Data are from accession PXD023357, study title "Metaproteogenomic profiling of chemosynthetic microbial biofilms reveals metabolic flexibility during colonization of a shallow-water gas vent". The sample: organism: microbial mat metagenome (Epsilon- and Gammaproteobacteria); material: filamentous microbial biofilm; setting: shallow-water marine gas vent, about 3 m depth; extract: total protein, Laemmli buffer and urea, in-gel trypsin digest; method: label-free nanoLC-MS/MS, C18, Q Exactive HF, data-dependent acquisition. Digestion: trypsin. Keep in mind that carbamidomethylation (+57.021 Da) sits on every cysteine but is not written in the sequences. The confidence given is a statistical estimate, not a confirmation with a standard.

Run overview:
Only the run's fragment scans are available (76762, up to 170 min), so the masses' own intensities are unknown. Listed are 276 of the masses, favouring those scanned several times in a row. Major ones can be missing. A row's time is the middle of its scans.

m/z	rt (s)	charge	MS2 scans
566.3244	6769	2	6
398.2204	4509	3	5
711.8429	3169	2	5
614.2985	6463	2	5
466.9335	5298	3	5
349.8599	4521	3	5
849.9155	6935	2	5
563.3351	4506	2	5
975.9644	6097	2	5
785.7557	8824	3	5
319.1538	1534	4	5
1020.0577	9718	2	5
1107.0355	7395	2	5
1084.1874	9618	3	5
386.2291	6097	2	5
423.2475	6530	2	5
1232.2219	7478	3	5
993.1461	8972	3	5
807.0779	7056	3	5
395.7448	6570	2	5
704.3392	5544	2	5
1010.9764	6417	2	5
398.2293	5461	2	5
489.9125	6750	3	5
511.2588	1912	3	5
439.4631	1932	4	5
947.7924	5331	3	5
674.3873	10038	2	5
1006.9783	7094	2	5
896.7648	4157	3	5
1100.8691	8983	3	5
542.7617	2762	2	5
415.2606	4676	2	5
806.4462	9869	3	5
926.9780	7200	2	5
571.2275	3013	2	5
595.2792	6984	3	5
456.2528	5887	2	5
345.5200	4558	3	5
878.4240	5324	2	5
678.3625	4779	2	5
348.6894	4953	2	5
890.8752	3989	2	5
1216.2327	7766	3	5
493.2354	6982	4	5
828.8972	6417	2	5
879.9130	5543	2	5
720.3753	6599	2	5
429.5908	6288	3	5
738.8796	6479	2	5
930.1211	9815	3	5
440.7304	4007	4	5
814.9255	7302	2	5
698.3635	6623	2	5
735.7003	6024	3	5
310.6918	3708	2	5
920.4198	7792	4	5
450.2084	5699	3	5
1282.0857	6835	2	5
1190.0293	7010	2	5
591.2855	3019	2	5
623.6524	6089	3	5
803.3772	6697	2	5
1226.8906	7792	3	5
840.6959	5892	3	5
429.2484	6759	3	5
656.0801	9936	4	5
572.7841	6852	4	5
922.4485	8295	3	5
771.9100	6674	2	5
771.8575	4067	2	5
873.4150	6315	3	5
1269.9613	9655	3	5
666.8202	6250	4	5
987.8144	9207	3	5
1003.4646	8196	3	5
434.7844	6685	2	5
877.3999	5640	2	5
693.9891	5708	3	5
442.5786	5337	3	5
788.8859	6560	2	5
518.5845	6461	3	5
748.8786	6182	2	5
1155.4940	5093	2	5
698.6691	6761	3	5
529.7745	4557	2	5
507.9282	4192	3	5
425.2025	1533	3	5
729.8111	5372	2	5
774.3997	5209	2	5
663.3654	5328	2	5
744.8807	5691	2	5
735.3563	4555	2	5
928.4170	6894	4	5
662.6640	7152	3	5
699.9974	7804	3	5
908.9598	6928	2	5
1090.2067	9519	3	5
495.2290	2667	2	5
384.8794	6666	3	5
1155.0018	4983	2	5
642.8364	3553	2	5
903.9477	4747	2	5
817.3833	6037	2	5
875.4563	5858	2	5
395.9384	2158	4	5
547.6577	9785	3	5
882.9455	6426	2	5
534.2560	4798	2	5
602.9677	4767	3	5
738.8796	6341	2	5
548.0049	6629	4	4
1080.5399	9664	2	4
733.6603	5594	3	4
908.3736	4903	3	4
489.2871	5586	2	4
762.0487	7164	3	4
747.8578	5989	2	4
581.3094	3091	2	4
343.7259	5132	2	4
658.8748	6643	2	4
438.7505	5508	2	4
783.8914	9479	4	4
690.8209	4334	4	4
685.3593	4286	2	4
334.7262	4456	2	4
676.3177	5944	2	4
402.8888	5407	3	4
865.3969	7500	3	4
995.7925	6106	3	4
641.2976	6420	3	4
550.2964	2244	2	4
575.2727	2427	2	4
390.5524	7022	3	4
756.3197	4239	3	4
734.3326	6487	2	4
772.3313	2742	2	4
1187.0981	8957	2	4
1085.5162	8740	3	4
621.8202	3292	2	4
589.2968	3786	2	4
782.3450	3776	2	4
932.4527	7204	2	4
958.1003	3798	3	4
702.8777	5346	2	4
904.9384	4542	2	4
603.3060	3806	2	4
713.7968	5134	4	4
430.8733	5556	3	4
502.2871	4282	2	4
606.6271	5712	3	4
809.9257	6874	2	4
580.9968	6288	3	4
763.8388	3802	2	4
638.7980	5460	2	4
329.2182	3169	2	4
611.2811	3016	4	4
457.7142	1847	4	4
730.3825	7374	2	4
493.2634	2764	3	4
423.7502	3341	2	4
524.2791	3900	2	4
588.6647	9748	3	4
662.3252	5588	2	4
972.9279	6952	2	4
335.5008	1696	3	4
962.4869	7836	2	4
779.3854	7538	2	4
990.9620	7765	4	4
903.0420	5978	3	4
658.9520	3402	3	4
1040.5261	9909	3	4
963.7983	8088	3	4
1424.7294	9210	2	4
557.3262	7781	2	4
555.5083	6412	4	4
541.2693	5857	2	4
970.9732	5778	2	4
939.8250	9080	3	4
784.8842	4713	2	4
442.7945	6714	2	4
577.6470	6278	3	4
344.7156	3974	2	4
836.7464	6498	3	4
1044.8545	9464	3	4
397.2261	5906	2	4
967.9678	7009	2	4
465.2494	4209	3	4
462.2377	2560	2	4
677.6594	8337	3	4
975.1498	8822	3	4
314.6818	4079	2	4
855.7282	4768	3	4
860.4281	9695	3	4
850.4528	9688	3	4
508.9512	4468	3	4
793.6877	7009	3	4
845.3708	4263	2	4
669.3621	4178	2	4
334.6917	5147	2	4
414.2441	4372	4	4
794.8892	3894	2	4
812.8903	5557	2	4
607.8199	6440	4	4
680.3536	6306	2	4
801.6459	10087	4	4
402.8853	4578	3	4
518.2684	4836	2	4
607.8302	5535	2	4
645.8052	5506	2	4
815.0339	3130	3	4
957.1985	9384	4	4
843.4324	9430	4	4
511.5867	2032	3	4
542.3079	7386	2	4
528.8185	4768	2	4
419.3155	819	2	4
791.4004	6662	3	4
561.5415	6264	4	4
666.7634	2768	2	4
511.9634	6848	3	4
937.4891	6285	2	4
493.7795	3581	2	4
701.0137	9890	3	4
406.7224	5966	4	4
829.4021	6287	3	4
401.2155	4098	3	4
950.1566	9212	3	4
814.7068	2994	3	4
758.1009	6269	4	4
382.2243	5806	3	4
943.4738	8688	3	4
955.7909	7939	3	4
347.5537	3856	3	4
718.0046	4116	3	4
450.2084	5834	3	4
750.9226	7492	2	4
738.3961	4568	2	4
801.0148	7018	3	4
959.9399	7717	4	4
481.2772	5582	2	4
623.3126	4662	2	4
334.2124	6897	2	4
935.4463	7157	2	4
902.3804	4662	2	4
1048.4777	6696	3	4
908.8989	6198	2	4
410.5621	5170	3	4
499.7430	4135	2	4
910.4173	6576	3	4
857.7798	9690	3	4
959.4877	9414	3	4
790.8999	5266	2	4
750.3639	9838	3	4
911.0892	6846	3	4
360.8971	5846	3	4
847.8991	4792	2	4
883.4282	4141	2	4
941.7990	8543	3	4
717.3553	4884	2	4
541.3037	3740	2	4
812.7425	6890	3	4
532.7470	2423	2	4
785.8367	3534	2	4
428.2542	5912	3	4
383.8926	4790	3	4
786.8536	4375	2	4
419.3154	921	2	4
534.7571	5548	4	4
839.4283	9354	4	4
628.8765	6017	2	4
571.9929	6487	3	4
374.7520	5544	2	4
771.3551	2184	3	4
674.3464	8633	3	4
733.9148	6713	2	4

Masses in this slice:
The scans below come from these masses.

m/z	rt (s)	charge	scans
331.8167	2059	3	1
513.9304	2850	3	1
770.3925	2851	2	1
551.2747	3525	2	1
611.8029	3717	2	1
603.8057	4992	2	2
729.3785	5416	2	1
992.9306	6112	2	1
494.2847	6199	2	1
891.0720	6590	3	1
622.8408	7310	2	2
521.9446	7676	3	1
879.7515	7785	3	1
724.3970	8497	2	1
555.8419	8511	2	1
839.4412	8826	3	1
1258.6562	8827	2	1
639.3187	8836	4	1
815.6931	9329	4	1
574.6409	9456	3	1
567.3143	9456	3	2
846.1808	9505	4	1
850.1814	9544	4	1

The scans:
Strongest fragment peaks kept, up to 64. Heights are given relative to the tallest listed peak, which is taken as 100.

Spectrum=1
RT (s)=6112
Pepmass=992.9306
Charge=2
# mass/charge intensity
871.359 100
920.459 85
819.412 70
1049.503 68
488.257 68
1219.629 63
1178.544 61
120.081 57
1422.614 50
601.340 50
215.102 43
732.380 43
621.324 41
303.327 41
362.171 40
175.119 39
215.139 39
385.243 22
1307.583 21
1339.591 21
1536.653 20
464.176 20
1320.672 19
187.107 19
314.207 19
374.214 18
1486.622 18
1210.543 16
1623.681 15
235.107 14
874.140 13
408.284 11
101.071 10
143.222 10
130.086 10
Assigned peaks: none made
Peptide matches: none found

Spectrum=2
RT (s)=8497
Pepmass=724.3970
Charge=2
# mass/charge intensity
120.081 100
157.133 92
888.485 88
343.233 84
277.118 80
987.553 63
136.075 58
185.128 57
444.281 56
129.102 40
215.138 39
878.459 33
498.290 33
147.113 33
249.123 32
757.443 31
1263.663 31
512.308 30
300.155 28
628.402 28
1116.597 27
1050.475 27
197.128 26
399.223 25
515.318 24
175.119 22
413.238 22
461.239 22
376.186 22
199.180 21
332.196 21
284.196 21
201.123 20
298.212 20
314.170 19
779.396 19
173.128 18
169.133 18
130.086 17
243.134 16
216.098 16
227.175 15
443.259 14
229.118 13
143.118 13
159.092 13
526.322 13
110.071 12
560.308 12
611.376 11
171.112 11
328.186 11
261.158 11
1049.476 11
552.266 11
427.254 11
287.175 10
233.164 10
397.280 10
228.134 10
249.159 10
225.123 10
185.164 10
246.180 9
Assigned peaks: 120.081 (F immonium), 129.102 (y1-H2O), 130.086 (y1-NH3), 147.113 (y1), 157.133 (a2), 169.133 (internal PV-CO), 185.128 (b2), 197.128 (internal PV), 201.123 (internal EV-CO), 215.138 (internal EI-CO), 225.123 (internal EI-H2O), 229.118 (internal EV), 233.164 (internal IF-CO), 243.134 (internal EI), 246.180 (y2), 249.123 (internal FE-CO), 261.158 (internal IF), 277.118 (internal FE), 314.170 (internal EIA), 332.196 (b3), 343.233 (y3), 376.186 (internal FEV), 427.254 (y4-NH3), 444.281 (y4), 461.239 (b4), 498.290 (y5-NH3), 515.318 (y5), 560.308 (b5), 611.376 (y6-NH3), 628.402 (y6), 757.443 (y7), 888.485 (y8), 987.553 (y9), 1116.597 (y10), 1263.663 (y11)
Peptide matches:
1) AIFEVMEIATPVK (confidence 0.99)

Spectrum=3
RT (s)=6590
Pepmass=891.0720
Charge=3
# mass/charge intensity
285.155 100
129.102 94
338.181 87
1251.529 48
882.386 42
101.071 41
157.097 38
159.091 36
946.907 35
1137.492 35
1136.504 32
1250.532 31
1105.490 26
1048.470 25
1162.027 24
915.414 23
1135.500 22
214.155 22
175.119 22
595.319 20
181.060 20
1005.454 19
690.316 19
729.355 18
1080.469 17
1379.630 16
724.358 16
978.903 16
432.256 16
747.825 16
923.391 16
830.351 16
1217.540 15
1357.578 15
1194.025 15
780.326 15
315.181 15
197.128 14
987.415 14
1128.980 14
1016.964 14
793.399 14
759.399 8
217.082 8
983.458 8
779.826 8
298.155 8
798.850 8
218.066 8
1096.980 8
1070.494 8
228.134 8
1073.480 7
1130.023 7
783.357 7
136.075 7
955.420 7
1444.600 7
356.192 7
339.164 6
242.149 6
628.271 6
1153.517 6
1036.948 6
Assigned peaks: 101.071 (Q immonium), 129.102 (a2), 136.075 (Y immonium), 157.097 (b2), 159.091 (W immonium), 175.119 (y1), 214.155 (internal QL-CO), 228.134 (internal VQ), 242.149 (internal QL), 285.155 (b3), 356.192 (internal QLN), 432.256 (y4), 595.319 (y5), 724.358 (y6), 747.825 (y13-CH4SO++), 779.826 (y13++), 780.326 (y13++ M+1), 830.351 (y14++), 923.391 (y15++), 955.420 (y16-CH4SO++), 978.903 (y16-NH3++), 983.458 (y8), 987.415 (y16++), 1036.948 (y17++), 1048.470 (y18-CH4SO++), 1070.494 (y9), 1080.469 (y18++), 1105.490 (y19-CH4SO++), 1128.980 (y19-NH3++), 1137.492 (y19++), 1162.027 (y20-CH4SO++), 1194.025 (y20++), 1217.540 (y10), 1357.578 (y12-CH4SO)
Peptide matches:
1) GVQLNSVQWTHGM[Oxidation]M[Oxidation]SCVEYTGVR (confidence 0.99)

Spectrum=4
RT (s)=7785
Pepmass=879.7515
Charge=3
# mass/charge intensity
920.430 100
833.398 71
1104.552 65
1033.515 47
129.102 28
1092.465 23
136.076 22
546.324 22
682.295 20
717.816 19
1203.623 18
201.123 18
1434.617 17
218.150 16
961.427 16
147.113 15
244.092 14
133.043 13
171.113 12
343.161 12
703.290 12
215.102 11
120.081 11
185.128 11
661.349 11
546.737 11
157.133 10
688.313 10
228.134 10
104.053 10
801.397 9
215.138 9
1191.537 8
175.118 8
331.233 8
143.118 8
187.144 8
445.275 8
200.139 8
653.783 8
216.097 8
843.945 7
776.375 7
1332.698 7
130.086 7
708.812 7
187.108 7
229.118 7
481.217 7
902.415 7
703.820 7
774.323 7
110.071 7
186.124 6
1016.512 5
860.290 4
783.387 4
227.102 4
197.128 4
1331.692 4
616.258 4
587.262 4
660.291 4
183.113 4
Assigned peaks: 104.053 (M immonium), 129.102 (y1-H2O), 130.086 (y1-NH3), 133.043 (C(cam) immonium), 143.118 (internal AV-CO), 147.113 (y1), 157.133 (internal AL-CO), 171.113 (internal AV), 185.128 (internal AL), 187.108 (a2), 187.144 (internal TL-CO), 197.128 (internal TL-H2O), 200.139 (y2-H2O), 201.123 (y2-NH3), 215.102 (b2), 215.138 (internal TL), 216.097 (internal TN), 218.150 (y2), 228.134 (internal NL), 244.092 (internal DGA), 331.233 (y3), 343.161 (internal VDGA), 445.275 (y4), 481.217 (b8++), 546.324 (y5), 546.737 (b9++), 587.262 (b5), 653.783 (b11++), 661.349 (y6), 682.295 (b12++), 688.313 (b6), 708.812 (b13-H2O++), 717.816 (b13++), 776.375 (y7), 783.387 (b7-H2O), 801.397 (b7), 833.398 (y8), 902.415 (y9-H2O), 920.430 (y9), 961.427 (b8), 1033.515 (y10), 1092.465 (b9), 1104.552 (y11), 1191.537 (b10), 1203.623 (y12), 1434.617 (b13)
Peptide matches:
1) VDEDKTLCMVDGAVALSGDDTNLAK (confidence 0.99)

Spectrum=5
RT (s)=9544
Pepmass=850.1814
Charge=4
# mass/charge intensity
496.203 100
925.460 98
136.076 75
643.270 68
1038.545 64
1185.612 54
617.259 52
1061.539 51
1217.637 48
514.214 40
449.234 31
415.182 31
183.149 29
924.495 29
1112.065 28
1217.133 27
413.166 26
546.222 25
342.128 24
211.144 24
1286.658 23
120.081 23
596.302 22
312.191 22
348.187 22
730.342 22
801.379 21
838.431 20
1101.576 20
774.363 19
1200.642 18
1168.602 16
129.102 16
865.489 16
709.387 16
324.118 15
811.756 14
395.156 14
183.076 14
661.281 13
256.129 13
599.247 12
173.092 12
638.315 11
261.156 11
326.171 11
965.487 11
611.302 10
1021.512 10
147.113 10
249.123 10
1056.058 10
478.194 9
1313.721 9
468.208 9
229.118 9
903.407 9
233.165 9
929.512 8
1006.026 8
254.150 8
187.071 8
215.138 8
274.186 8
Assigned peaks: 120.081 (F immonium), 129.102 (y1-H2O), 136.076 (Y immonium), 147.113 (y1), 811.756 (y22+++), 929.512 (y8), 1061.539 (y19++), 1101.576 (y10), 1112.065 (y20++), 1168.602 (y21++), 1200.642 (y11), 1217.133 (y22++), 1217.637 (y22++ M+1), 1313.721 (y12)
Peptide matches:
1) ANVDM[Oxidation]AIAYPITPQSEVMHLVGDIFAQGH[Oxidation]IK (confidence 0.35)

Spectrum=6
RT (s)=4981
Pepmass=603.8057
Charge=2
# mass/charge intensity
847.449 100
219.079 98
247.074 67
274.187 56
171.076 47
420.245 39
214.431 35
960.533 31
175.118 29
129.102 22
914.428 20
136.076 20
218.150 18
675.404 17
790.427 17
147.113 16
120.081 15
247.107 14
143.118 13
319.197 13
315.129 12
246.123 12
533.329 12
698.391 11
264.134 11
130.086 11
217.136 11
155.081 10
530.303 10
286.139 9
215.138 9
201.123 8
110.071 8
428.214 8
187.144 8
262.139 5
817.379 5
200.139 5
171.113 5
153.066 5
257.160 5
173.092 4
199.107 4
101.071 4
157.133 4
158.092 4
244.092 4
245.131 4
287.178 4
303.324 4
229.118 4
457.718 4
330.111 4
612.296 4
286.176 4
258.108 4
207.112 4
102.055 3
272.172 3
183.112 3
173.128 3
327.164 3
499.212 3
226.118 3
Assigned peaks: 129.102 (y1-H2O), 130.086 (y1-NH3), 143.118 (internal IG-CO), 147.113 (y1), 155.081 (internal TA-H2O), 171.113 (internal IG), 173.092 (internal TA), 187.144 (internal IT-CO), 200.139 (y2-H2O), 201.123 (y2-NH3), 215.138 (internal IT), 217.136 (internal MI-CO), 218.150 (y2), 219.079 (a2), 244.092 (internal GDA), 245.131 (internal MI), 247.074 (b2), 258.108 (internal DAA), 286.139 (internal IGD), 286.176 (internal AIT), 315.129 (internal GDAA), 319.197 (y3), 420.245 (y4), 533.329 (y5), 675.404 (y7), 790.427 (y8), 847.449 (y9), 960.533 (y10)
Peptide matches:
1) DMIGDAAITTAK (confidence 0.99)

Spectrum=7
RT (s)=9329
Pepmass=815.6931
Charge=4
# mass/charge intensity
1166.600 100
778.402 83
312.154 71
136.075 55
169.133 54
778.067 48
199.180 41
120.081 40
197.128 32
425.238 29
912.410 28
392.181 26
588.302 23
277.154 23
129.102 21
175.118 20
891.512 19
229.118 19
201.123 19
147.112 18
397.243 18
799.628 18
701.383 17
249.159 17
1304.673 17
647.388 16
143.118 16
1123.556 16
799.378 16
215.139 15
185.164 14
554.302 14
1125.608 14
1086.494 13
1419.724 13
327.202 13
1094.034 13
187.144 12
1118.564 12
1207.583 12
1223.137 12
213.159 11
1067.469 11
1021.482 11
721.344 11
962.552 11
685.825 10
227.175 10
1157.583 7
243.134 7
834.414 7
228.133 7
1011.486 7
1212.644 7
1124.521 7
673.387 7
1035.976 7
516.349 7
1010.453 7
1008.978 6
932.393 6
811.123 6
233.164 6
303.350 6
Assigned peaks: 129.102 (y1-H2O), 136.075 (Y immonium), 147.112 (y1), 199.180 (a2), 227.175 (b2), 312.154 (internal PVD), 392.181 (internal DIY), 425.238 (internal IPVD), 516.349 (y4), 588.302 (internal PVDIY), 647.388 (y5), 701.383 (internal PVDIYL), 778.067 (y20+++), 778.402 (y20+++ M+1), 891.512 (y7), 962.552 (y8), 1125.608 (y9), 1157.583 (y20-H2O++), 1166.600 (y20++), 1223.137 (y21++), 1304.673 (y22++), 1419.724 (b25-H2O++)
Peptide matches:
1) IIPVDIYLPGCAPRPETLQYALMMLQKK at M+1 (confidence 0.90)

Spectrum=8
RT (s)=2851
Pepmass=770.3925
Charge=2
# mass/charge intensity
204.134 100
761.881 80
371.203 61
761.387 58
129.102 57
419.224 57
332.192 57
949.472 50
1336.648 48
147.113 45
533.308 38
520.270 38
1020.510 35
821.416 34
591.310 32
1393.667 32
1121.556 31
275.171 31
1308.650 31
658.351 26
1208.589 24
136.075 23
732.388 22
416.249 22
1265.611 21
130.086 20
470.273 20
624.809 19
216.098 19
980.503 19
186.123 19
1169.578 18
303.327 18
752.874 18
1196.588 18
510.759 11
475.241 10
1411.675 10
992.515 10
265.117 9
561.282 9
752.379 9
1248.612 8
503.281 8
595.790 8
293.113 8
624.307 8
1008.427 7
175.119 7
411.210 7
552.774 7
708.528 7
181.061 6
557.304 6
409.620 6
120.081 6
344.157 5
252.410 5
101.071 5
Assigned peaks: 101.071 (Q immonium), 129.102 (y1-H2O), 130.086 (y1-NH3), 136.075 (Y immonium), 147.113 (y1), 186.123 (y2-H2O), 204.134 (y2), 265.117 (internal TY), 275.171 (y3), 332.192 (y4), 371.203 (b3), 411.210 (b7++), 419.224 (y5), 470.273 (b4), 475.241 (b8++), 510.759 (b9++), 520.270 (y6), 552.774 (b10-NH3++), 557.304 (b5), 561.282 (b10++), 591.310 (y7), 595.790 (b11-H2O++), 624.307 (b12-H2O++), 658.351 (b6), 761.387 (precursor-H2O++), 761.881 (precursor-NH3++), 821.416 (b7), 949.472 (b8), 992.515 (a9), 1020.510 (b9), 1121.556 (b10), 1169.578 (y12), 1208.589 (b11), 1265.611 (b12), 1308.650 (a13), 1336.648 (b13), 1393.667 (b14)
Peptide matches:
1) RVDVSTYQATSGAGK (confidence 0.99)
Probably mixed in: TNQNTTFTQSPTAK/2 at m/z 769.88, with 216.098 (b2), 344.157 (b3), 416.249 (y4), 503.281 (y5), 732.388 (y7), 980.503 (y9)

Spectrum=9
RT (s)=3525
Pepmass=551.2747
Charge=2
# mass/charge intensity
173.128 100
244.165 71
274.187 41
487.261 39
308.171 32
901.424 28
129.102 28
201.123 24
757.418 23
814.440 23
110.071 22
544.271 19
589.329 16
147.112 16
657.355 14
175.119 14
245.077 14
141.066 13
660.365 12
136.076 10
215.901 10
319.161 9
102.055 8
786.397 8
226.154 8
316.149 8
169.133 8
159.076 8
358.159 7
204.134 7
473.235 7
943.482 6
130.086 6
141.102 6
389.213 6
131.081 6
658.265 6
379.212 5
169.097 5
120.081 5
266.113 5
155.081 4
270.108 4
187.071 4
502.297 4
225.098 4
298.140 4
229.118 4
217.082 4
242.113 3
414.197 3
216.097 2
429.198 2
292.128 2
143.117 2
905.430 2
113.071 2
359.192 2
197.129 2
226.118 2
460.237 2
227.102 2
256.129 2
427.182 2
Assigned peaks: 102.055 (E immonium), 129.102 (y1-H2O), 130.086 (y1-NH3), 147.112 (y1), 173.128 (a2), 201.123 (b2), 217.082 (internal DE-CO), 226.154 (y2-H2O), 229.118 (internal LD), 244.165 (y2), 245.077 (internal DE), 298.140 (b3-H2O), 316.149 (b3), 358.159 (internal LDE), 359.192 (y3), 414.197 (internal LAND), 427.182 (b4-H2O), 429.198 (internal DELA), 473.235 (y4), 544.271 (y5), 657.355 (y6), 786.397 (y7), 901.424 (y8)
Peptide matches:
1) SLDELANDPK (confidence 0.99)

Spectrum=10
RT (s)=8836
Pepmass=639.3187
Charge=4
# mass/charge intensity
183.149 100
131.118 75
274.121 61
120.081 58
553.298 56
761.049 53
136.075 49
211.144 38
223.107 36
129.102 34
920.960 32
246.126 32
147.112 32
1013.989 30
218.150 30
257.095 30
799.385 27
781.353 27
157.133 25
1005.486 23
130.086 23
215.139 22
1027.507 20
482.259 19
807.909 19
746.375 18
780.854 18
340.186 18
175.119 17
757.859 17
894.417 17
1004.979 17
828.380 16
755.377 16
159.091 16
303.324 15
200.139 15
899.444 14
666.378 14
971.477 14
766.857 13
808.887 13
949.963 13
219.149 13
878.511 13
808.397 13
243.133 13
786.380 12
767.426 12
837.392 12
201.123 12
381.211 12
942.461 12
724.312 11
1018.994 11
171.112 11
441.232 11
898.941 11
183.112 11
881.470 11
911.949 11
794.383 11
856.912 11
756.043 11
Assigned peaks: 129.102 (y1-H2O), 130.086 (y1-NH3), 136.075 (Y immonium), 147.112 (y1), 200.139 (y2-H2O), 201.123 (y2-NH3), 218.150 (y2), 246.126 (a2), 274.121 (b2), 340.186 (internal PIE), 381.211 (y3), 441.232 (internal PIET), 482.259 (y4), 553.298 (y5), 666.378 (y6), 767.426 (y7), 881.470 (y8), 911.949 (y17-H2O++), 920.960 (y17++), 971.477 (y18++)
Peptide matches:
1) ICPIETPEGQNIGLINTLATYAK + a calcium ion in place of two protons (+37.947 Da) (site open) (confidence 0.90)

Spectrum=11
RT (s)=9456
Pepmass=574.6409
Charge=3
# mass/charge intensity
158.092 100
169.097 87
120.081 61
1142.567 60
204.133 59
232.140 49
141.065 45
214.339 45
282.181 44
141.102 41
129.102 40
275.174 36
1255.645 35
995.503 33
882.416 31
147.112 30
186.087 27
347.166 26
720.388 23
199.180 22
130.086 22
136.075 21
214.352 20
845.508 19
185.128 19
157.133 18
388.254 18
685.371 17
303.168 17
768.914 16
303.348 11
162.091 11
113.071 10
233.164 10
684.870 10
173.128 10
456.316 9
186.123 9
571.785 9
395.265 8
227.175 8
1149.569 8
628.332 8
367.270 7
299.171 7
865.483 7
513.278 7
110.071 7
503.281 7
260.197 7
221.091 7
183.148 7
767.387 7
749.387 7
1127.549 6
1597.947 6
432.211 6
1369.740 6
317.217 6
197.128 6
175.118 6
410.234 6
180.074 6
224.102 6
Assigned peaks: 120.081 (F immonium), 129.102 (y1-H2O), 130.086 (y1-NH3), 141.102 (internal AP-CO), 147.112 (y1), 157.133 (internal AI-CO), 158.092 (a2), 169.097 (internal AP), 185.128 (internal AI), 186.087 (b2), 186.123 (y2-H2O), 199.180 (internal II-CO), 204.133 (y2), 227.175 (internal II), 282.181 (internal PAI), 317.217 (y3), 388.254 (y4), 395.265 (internal PAII), 503.281 (y5), 571.785 (y10++), 628.332 (y11++), 684.870 (y12++), 720.388 (y13++), 767.387 (y7), 768.914 (y14++), 882.416 (y8), 995.503 (y9), 1142.567 (y10), 1255.645 (y11)
Peptide matches:
1) NAPAIIFIDEIDAIGK and a sodium ion in place of a proton (+21.982 Da), position not fixed by the fragments (confidence 0.90)

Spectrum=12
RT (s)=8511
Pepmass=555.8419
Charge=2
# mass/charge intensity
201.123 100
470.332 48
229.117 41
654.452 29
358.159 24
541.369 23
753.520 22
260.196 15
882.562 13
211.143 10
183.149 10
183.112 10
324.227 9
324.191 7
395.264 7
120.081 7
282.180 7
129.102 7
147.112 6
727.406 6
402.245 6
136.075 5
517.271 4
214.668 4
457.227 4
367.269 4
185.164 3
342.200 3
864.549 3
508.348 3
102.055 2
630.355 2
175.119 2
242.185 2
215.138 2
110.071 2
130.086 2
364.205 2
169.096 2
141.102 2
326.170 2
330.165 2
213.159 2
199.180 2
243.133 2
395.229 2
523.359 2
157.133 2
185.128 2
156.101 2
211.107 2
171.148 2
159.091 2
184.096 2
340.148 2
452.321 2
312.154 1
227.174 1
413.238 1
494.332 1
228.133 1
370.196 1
Assigned peaks: 102.055 (E immonium), 129.102 (y1-H2O), 130.086 (y1-NH3), 141.102 (internal AP-CO), 147.112 (y1), 157.133 (internal LA-CO), 169.096 (internal AP), 183.149 (internal PI-CO), 185.128 (internal LA), 185.164 (internal VL-CO), 199.180 (internal IL-CO), 201.123 (a2), 211.107 (b2-H2O), 211.143 (internal PI), 213.159 (internal VL), 215.138 (internal LE-CO), 227.174 (internal IL), 229.117 (b2), 242.185 (y2-H2O), 243.133 (internal LE), 260.196 (y2), 282.180 (internal LAP), 324.191 (internal LEV-H2O), 324.227 (internal PIL), 330.165 (a3), 340.148 (b3-H2O), 342.200 (internal LEV), 358.159 (b3), 395.264 (internal LAPI), 413.238 (internal EVLA), 452.321 (y4-H2O), 457.227 (b4), 470.332 (y4), 541.369 (y5), 654.452 (y6), 753.520 (y7), 864.549 (y8-H2O), 882.562 (y8)
Peptide matches:
1) DLEVLAPILK (confidence 0.99)

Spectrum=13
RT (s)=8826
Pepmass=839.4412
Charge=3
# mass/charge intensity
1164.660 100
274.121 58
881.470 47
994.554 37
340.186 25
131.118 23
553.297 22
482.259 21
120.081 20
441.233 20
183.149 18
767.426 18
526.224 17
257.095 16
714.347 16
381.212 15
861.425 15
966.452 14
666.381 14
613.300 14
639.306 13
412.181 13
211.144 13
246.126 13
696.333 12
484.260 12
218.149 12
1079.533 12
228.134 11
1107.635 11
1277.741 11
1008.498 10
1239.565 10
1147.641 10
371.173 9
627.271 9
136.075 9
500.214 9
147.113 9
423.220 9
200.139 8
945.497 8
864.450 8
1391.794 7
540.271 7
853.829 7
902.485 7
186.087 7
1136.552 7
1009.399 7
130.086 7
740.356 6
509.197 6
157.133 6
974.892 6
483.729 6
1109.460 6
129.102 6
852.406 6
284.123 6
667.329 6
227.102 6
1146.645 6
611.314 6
Relative to scan 10, this peptide measures about 37.94 Da lighter. Shared peaks include scan 10's y1, y2, y3, y4, y5, y6, y7 and y8.
Assigned peaks: 129.102 (y1-H2O), 130.086 (y1-NH3), 136.075 (Y immonium), 147.113 (y1), 183.149 (internal PI-CO), 186.087 (internal GQ), 200.139 (y2-H2O), 211.144 (internal PI), 218.149 (y2), 227.102 (internal PE), 228.134 (internal NI), 246.126 (a2), 274.121 (b2), 284.123 (internal PEG), 340.186 (internal PIE), 371.173 (b3), 381.212 (y3), 412.181 (internal PEGQ), 441.233 (internal PIET), 482.259 (y4), 484.260 (b4), 500.214 (internal CPIE), 526.224 (internal PEGQN), 553.297 (y5), 613.300 (b5), 639.306 (internal PEGQNI), 666.381 (y6), 667.329 (internal PIETPE), 696.333 (b6-H2O), 714.347 (b6), 767.426 (y7), 864.450 (y8-NH3), 881.470 (y8), 994.554 (y9), 1107.635 (y10), 1146.645 (y11-H2O), 1147.641 (y11-NH3), 1164.660 (y11), 1239.565 (b11), 1277.741 (y12), 1391.794 (y13)
Peptide matches:
1) ICPIETPEGQNIGLINTLATYAK (confidence 0.99)

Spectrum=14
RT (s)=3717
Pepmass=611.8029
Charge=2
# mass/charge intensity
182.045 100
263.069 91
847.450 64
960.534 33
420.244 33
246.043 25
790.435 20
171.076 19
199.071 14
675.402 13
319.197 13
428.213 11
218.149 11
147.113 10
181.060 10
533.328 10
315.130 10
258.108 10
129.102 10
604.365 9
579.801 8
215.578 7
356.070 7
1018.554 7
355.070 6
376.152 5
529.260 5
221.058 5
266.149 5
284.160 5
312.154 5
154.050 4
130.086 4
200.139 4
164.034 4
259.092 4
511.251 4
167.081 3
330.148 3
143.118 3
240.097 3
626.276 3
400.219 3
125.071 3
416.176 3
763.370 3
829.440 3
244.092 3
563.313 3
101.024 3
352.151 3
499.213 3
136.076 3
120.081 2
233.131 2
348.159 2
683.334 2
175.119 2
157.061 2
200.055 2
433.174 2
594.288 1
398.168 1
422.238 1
Compared with scan 6, the neutral mass is about 15.99 Da heavier. Shared peaks include that scan's y2, y3, y4, y5, y7, y8, y9 and y10. Moved by the same mass: scan 6's b2 to 263.069.
Assigned peaks: 129.102 (y1-H2O), 130.086 (y1-NH3), 147.113 (y1), 199.071 (b2-CH4SO), 200.139 (y2-H2O), 218.149 (y2), 244.092 (internal GDA), 258.108 (internal DAA), 263.069 (b2), 312.154 (b3-CH4SO), 315.130 (internal GDAA), 319.197 (y3), 348.159 (a3), 376.152 (b3), 420.244 (y4), 433.174 (b4), 533.328 (y5), 579.801 (precursor-CH4SO++), 604.365 (y6), 626.276 (b7-CH4SO), 675.402 (y7), 790.435 (y8), 829.440 (y9-H2O), 847.450 (y9), 960.534 (y10)
Peptide matches:
1) DM[Oxidation]IGDAAITTAK (confidence 0.99)

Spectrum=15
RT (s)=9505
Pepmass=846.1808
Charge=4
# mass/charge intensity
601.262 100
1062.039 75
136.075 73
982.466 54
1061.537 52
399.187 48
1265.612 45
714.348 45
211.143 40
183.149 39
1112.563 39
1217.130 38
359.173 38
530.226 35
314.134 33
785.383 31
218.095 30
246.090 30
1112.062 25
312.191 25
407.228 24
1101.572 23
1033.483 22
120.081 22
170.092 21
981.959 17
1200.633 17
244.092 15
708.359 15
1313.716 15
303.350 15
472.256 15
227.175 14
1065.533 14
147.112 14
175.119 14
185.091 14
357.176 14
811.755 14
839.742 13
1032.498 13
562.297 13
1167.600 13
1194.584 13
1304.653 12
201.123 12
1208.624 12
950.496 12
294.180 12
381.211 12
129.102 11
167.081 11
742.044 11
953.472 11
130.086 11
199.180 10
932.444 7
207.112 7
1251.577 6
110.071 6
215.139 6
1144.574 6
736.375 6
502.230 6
Assigned peaks: 110.071 (H immonium), 120.081 (F immonium), 129.102 (y1-H2O), 130.086 (y1-NH3), 136.075 (Y immonium), 147.112 (y1), 294.180 (internal PIT-H2O), 312.191 (internal PIT), 811.755 (y22+++), 1061.537 (y19++), 1062.039 (y19++ M+1), 1101.572 (y10), 1112.062 (y20++), 1112.563 (y20++ M+1), 1200.633 (y11), 1208.624 (y22-NH3++), 1217.130 (y22++), 1313.716 (y12)
Peptide matches:
1) ANVDMAIAYPITPQSEVMHLVGDIFAQGH[Oxidation]IK (confidence 0.35)

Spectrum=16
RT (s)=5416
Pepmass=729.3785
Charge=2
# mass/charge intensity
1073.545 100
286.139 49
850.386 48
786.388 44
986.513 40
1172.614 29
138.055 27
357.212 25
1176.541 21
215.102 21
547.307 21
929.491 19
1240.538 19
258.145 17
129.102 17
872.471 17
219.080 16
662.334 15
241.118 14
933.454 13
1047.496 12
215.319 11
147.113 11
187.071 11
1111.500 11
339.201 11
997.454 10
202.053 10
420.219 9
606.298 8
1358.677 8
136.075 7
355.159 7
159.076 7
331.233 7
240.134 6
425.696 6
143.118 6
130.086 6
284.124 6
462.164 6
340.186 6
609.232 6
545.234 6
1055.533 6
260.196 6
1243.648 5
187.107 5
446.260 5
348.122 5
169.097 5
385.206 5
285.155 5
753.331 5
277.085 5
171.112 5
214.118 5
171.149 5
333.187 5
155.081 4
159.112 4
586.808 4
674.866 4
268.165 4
Assigned peaks: 129.102 (y1-H2O), 130.086 (y1-NH3), 143.118 (internal AV-CO), 147.113 (y1), 155.081 (internal GP), 159.076 (internal N[Deamidated]A-CO), 171.112 (internal AV), 187.071 (internal N[Deamidated]A), 187.107 (a2), 215.102 (b2), 258.145 (a3), 260.196 (y2), 268.165 (internal GPI), 286.139 (b3), 331.233 (y3), 357.212 (a4), 385.206 (b4), 446.260 (y4), 547.307 (y5), 586.808 (y12++), 662.334 (y6), 872.471 (y8), 929.491 (y9), 986.513 (y10), 1055.533 (y11-H2O), 1073.545 (y11), 1172.614 (y12), 1243.648 (y13), 1358.677 (y14)
Peptide matches:
1) VN[Deamidated]AVSGGPIDTDALK (confidence 0.99)

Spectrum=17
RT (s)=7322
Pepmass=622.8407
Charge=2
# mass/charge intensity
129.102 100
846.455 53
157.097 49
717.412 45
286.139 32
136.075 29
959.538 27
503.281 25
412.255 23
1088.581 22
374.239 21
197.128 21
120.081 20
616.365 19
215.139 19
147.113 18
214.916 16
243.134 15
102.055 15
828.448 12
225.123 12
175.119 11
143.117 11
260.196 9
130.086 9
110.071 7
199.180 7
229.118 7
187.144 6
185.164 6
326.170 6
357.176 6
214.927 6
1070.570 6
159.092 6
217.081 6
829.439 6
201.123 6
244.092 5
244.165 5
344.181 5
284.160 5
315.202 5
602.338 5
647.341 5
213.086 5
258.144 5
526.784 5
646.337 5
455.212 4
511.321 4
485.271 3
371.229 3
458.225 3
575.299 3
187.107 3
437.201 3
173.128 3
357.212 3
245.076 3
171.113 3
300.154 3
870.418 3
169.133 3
Assigned peaks: 102.055 (E immonium), 129.102 (a2), 130.086 (y1-NH3), 147.113 (y1), 157.097 (b2), 187.144 (internal TL-CO), 197.128 (internal TL-H2O), 201.123 (internal VE-CO), 215.139 (internal TL), 225.123 (internal EL-H2O), 229.118 (internal VE), 243.134 (internal EL), 244.092 (internal EN), 258.144 (a3), 260.196 (y2), 286.139 (b3), 326.170 (internal LET-H2O), 344.181 (internal LET), 357.176 (internal LEN), 357.212 (y3-NH3), 374.239 (y3), 458.225 (internal TLEN), 485.271 (y4-H2O), 503.281 (y4), 616.365 (y5), 717.412 (y6), 828.448 (y7-H2O), 846.455 (y7), 959.538 (y8), 1070.570 (y9-H2O), 1088.581 (y9)
Peptide matches:
1) GVELETLENLK (confidence 0.99)

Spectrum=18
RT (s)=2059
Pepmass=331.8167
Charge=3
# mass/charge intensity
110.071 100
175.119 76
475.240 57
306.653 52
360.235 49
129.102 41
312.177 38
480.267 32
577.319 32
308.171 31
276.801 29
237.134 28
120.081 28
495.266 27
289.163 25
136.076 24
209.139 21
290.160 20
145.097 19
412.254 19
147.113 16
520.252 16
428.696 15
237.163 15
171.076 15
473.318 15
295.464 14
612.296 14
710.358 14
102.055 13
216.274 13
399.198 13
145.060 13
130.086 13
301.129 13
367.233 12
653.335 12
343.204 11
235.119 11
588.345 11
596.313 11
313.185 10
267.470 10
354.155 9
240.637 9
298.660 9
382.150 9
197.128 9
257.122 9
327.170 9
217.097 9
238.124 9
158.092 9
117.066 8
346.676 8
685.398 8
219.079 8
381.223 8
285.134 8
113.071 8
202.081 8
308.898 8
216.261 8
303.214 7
Assigned peaks: 110.071 (H immonium), 120.081 (F immonium), 136.076 (Y immonium), 158.092 (y1-NH3), 171.076 (b2-CH4SO), 175.119 (y1), 238.124 (y3++), 306.653 (y4++), 312.177 (y2), 475.240 (y3), 612.296 (y4)
Peptide matches:
1) M[Oxidation]SFHYHR (confidence 0.99)

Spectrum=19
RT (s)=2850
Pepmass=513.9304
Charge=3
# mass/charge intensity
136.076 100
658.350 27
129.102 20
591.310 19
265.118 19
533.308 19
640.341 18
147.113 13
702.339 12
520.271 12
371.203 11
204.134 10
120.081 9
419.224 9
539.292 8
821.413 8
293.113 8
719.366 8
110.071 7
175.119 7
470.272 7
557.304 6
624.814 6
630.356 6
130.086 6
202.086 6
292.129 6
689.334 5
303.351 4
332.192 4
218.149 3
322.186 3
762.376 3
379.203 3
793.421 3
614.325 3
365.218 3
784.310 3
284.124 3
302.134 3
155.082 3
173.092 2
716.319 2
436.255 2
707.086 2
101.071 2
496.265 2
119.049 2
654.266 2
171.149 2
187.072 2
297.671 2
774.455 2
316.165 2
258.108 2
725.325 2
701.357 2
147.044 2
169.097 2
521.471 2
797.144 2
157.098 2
The same neutral mass as scan 8, in a different charge state and at about the same time. Recurring here: scan 8's b6, b7, y1, y2, y4, y5, y6 and y7.
Assigned peaks: 101.071 (Q immonium), 120.081 (b2-NH3++), 129.102 (y1-H2O), 130.086 (y1-NH3), 136.076 (Y immonium), 147.113 (y1), 155.082 (internal AT-H2O), 173.092 (internal AT), 204.134 (y2), 265.118 (internal TY), 284.124 (internal DVS-H2O), 292.129 (internal YQ), 302.134 (internal DVS), 332.192 (y4), 371.203 (b3), 419.224 (y5), 470.272 (b4), 520.271 (y6), 539.292 (b5-H2O), 557.304 (b5), 591.310 (y7), 630.356 (a6), 640.341 (b6-H2O), 658.350 (b6), 701.357 (y8-H2O), 702.339 (y8-NH3), 719.366 (y8), 793.421 (a7), 821.413 (b7)
Peptide matches:
1) RVDVSTYQATSGAGK (confidence 0.99)

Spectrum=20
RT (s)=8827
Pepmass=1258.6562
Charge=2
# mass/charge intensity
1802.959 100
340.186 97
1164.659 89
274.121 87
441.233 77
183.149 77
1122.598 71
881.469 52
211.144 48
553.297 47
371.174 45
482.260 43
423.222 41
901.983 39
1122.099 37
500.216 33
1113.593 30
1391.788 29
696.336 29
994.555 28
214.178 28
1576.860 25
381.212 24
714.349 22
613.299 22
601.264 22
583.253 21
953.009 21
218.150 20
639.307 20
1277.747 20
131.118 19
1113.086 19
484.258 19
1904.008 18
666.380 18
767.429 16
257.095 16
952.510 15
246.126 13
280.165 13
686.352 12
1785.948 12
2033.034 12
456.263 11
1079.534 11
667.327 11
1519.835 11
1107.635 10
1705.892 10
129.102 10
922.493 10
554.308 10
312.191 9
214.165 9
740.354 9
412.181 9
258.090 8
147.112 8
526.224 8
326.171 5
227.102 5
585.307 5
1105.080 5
The same neutral mass as scan 13, at another charge and at about the same time. Recurring here: scan 13's y6, y7, y8, y9, y10, y11, y12 and y13.
Assigned peaks: 129.102 (y1-H2O), 147.112 (y1), 183.149 (internal PI-CO), 211.144 (internal PI), 218.150 (y2), 227.102 (internal PE), 246.126 (a2), 258.090 (internal CP), 274.121 (b2), 340.186 (internal PIE), 371.174 (b3), 381.212 (y3), 412.181 (internal PEGQ), 441.233 (internal PIET), 456.263 (a4), 482.260 (y4), 484.258 (b4), 500.216 (internal CPIE), 526.224 (internal PEGQN), 553.297 (y5), 585.307 (a5), 613.299 (b5), 639.307 (internal PEGQNI), 666.380 (y6), 667.327 (internal PIETPE), 686.352 (a6), 696.336 (b6-H2O), 714.349 (b6), 767.429 (y7), 881.469 (y8), 901.983 (y17++), 952.510 (y18++), 953.009 (y18++ M+1), 994.555 (y9), 1107.635 (y10), 1113.086 (y21-H2O++), 1113.593 (y21-NH3++), 1122.099 (y21++), 1122.598 (y21++ M+1), 1164.659 (y11), 1277.747 (y12), 1391.788 (y13), 1519.835 (y14), 1576.860 (y15), 1785.948 (y17-NH3), 1802.959 (y17), 1904.008 (y18), 2033.034 (y19)
Peptide matches:
1) ICPIETPEGQNIGLINTLATYAK (confidence 0.99)

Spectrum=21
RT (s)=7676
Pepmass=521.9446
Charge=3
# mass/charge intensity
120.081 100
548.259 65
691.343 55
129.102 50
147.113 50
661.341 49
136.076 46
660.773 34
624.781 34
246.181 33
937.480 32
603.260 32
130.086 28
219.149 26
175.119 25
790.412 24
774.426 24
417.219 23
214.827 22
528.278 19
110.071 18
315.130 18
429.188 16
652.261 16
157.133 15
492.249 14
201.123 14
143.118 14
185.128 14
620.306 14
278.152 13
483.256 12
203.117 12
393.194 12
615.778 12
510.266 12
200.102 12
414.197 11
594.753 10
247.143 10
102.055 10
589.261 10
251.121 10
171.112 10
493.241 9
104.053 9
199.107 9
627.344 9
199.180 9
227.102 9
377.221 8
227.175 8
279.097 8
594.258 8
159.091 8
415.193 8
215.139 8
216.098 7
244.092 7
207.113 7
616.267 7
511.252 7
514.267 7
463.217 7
Assigned peaks: 104.053 (M immonium), 120.081 (F immonium), 129.102 (y1-H2O), 130.086 (y1-NH3), 147.113 (y1), 157.133 (a2), 185.128 (b2), 278.152 (y2), 315.130 (internal AQD), 377.221 (y3), 414.197 (internal VAQD), 492.249 (y4), 510.266 (b6-H2O), 511.252 (b6-NH3), 528.278 (b6), 620.306 (y5), 627.344 (b7), 691.343 (y6), 790.412 (y7), 937.480 (y8)
Peptide matches:
1) LAGTNAVFVAQDVMK (confidence 0.99)

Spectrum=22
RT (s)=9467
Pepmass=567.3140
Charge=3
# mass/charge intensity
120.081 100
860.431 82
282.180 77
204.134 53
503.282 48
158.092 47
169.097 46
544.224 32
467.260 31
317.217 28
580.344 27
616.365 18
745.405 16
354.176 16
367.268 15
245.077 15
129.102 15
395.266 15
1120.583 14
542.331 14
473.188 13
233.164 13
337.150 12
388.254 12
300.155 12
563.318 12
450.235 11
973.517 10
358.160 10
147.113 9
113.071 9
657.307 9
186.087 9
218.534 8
Against scan 11, the neutral mass is about 21.98 Da lighter. Shared peaks include that scan's b2, y1, y2, y3, y4 and y5. Shifted by that mass: that scan's y7 to 745.405, y8 to 860.431, y9 to 973.517, y10 to 1120.583.
Assigned peaks: 120.081 (F immonium), 129.102 (y1-H2O), 147.113 (y1), 158.092 (a2), 169.097 (internal AP), 186.087 (b2), 204.134 (y2), 245.077 (internal DE), 282.180 (internal PAI), 300.155 (internal IDA), 317.217 (y3), 337.150 (b4-NH3), 354.176 (b4), 358.160 (internal IDE), 388.254 (y4), 395.266 (internal PAII), 450.235 (b5-NH3), 467.260 (b5), 473.188 (internal DEID), 503.282 (y5), 542.331 (internal PAIIF), 563.318 (b6-NH3), 580.344 (b6), 616.365 (y6), 745.405 (y7), 860.431 (y8), 973.517 (y9), 1120.583 (y10)
Peptide matches:
1) NAPAIIFIDEIDAIGK (confidence 0.99)

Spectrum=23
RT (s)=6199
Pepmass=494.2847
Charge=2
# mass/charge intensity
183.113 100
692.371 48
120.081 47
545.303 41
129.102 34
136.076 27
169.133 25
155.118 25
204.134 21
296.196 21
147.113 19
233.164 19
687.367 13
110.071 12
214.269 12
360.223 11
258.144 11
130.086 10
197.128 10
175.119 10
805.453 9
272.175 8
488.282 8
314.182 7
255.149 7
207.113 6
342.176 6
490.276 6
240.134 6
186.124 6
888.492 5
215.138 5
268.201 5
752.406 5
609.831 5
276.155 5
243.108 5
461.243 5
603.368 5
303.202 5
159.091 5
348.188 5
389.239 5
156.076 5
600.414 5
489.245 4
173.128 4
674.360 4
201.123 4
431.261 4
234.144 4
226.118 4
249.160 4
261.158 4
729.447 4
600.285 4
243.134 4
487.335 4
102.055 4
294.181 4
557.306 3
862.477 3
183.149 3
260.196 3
Assigned peaks: 120.081 (F immonium), 129.102 (y1-H2O), 130.086 (y1-NH3), 147.113 (y1), 155.118 (a2), 183.113 (b2), 186.124 (y2-H2O), 204.134 (y2), 233.164 (internal LF-CO), 243.108 (internal GGAG), 261.158 (internal LF), 268.201 (a3), 296.196 (b3), 303.202 (y3), 360.223 (y4), 431.261 (y5), 488.282 (y6), 545.303 (y7), 557.306 (b6), 692.371 (y8), 805.453 (y9), 862.477 (y10)
Peptide matches:
1) [Delta:H(2)C(2)]-VGLFGGAGVGK (confidence 0.85)

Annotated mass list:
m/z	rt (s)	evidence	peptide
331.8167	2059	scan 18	M[Oxidation]SFHYHR
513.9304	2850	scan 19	RVDVSTYQATSGAGK
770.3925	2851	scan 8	RVDVSTYQATSGAGK
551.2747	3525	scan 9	SLDELANDPK
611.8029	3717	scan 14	DM[Oxidation]IGDAAITTAK
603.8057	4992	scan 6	DMIGDAAITTAK
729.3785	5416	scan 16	VN[Deamidated]AVSGGPIDTDALK
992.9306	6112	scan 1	unlabelled
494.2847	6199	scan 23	[Delta:H(2)C(2)]-VGLFGGAGVGK
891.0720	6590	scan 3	GVQLNSVQWTHGM[Oxidation]M[Oxidation]SCVEYTGVR
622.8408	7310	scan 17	GVELETLENLK
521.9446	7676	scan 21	LAGTNAVFVAQDVMK
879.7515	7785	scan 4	VDEDKTLCMVDGAVALSGDDTNLAK
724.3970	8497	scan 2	AIFEVMEIATPVK
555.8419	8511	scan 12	DLEVLAPILK
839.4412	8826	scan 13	ICPIETPEGQNIGLINTLATYAK
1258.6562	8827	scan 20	ICPIETPEGQNIGLINTLATYAK
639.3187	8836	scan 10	ICPIETPEGQNIGLINTLATYAK, carrying a calcium ion in place of two protons (+37.947 Da) at an undetermined site
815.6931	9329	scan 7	IIPVDIYLPGCAPRPETLQYALMMLQKK at M+1
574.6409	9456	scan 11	NAPAIIFIDEIDAIGK and a sodium ion in place of a proton (+21.982 Da), position not fixed by the fragments
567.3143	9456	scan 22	NAPAIIFIDEIDAIGK
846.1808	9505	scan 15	ANVDMAIAYPITPQSEVMHLVGDIFAQGH[Oxidation]IK (only a guess)
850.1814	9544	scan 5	ANVDM[Oxidation]AIAYPITPQSEVMHLVGDIFAQGH[Oxidation]IK (only a guess)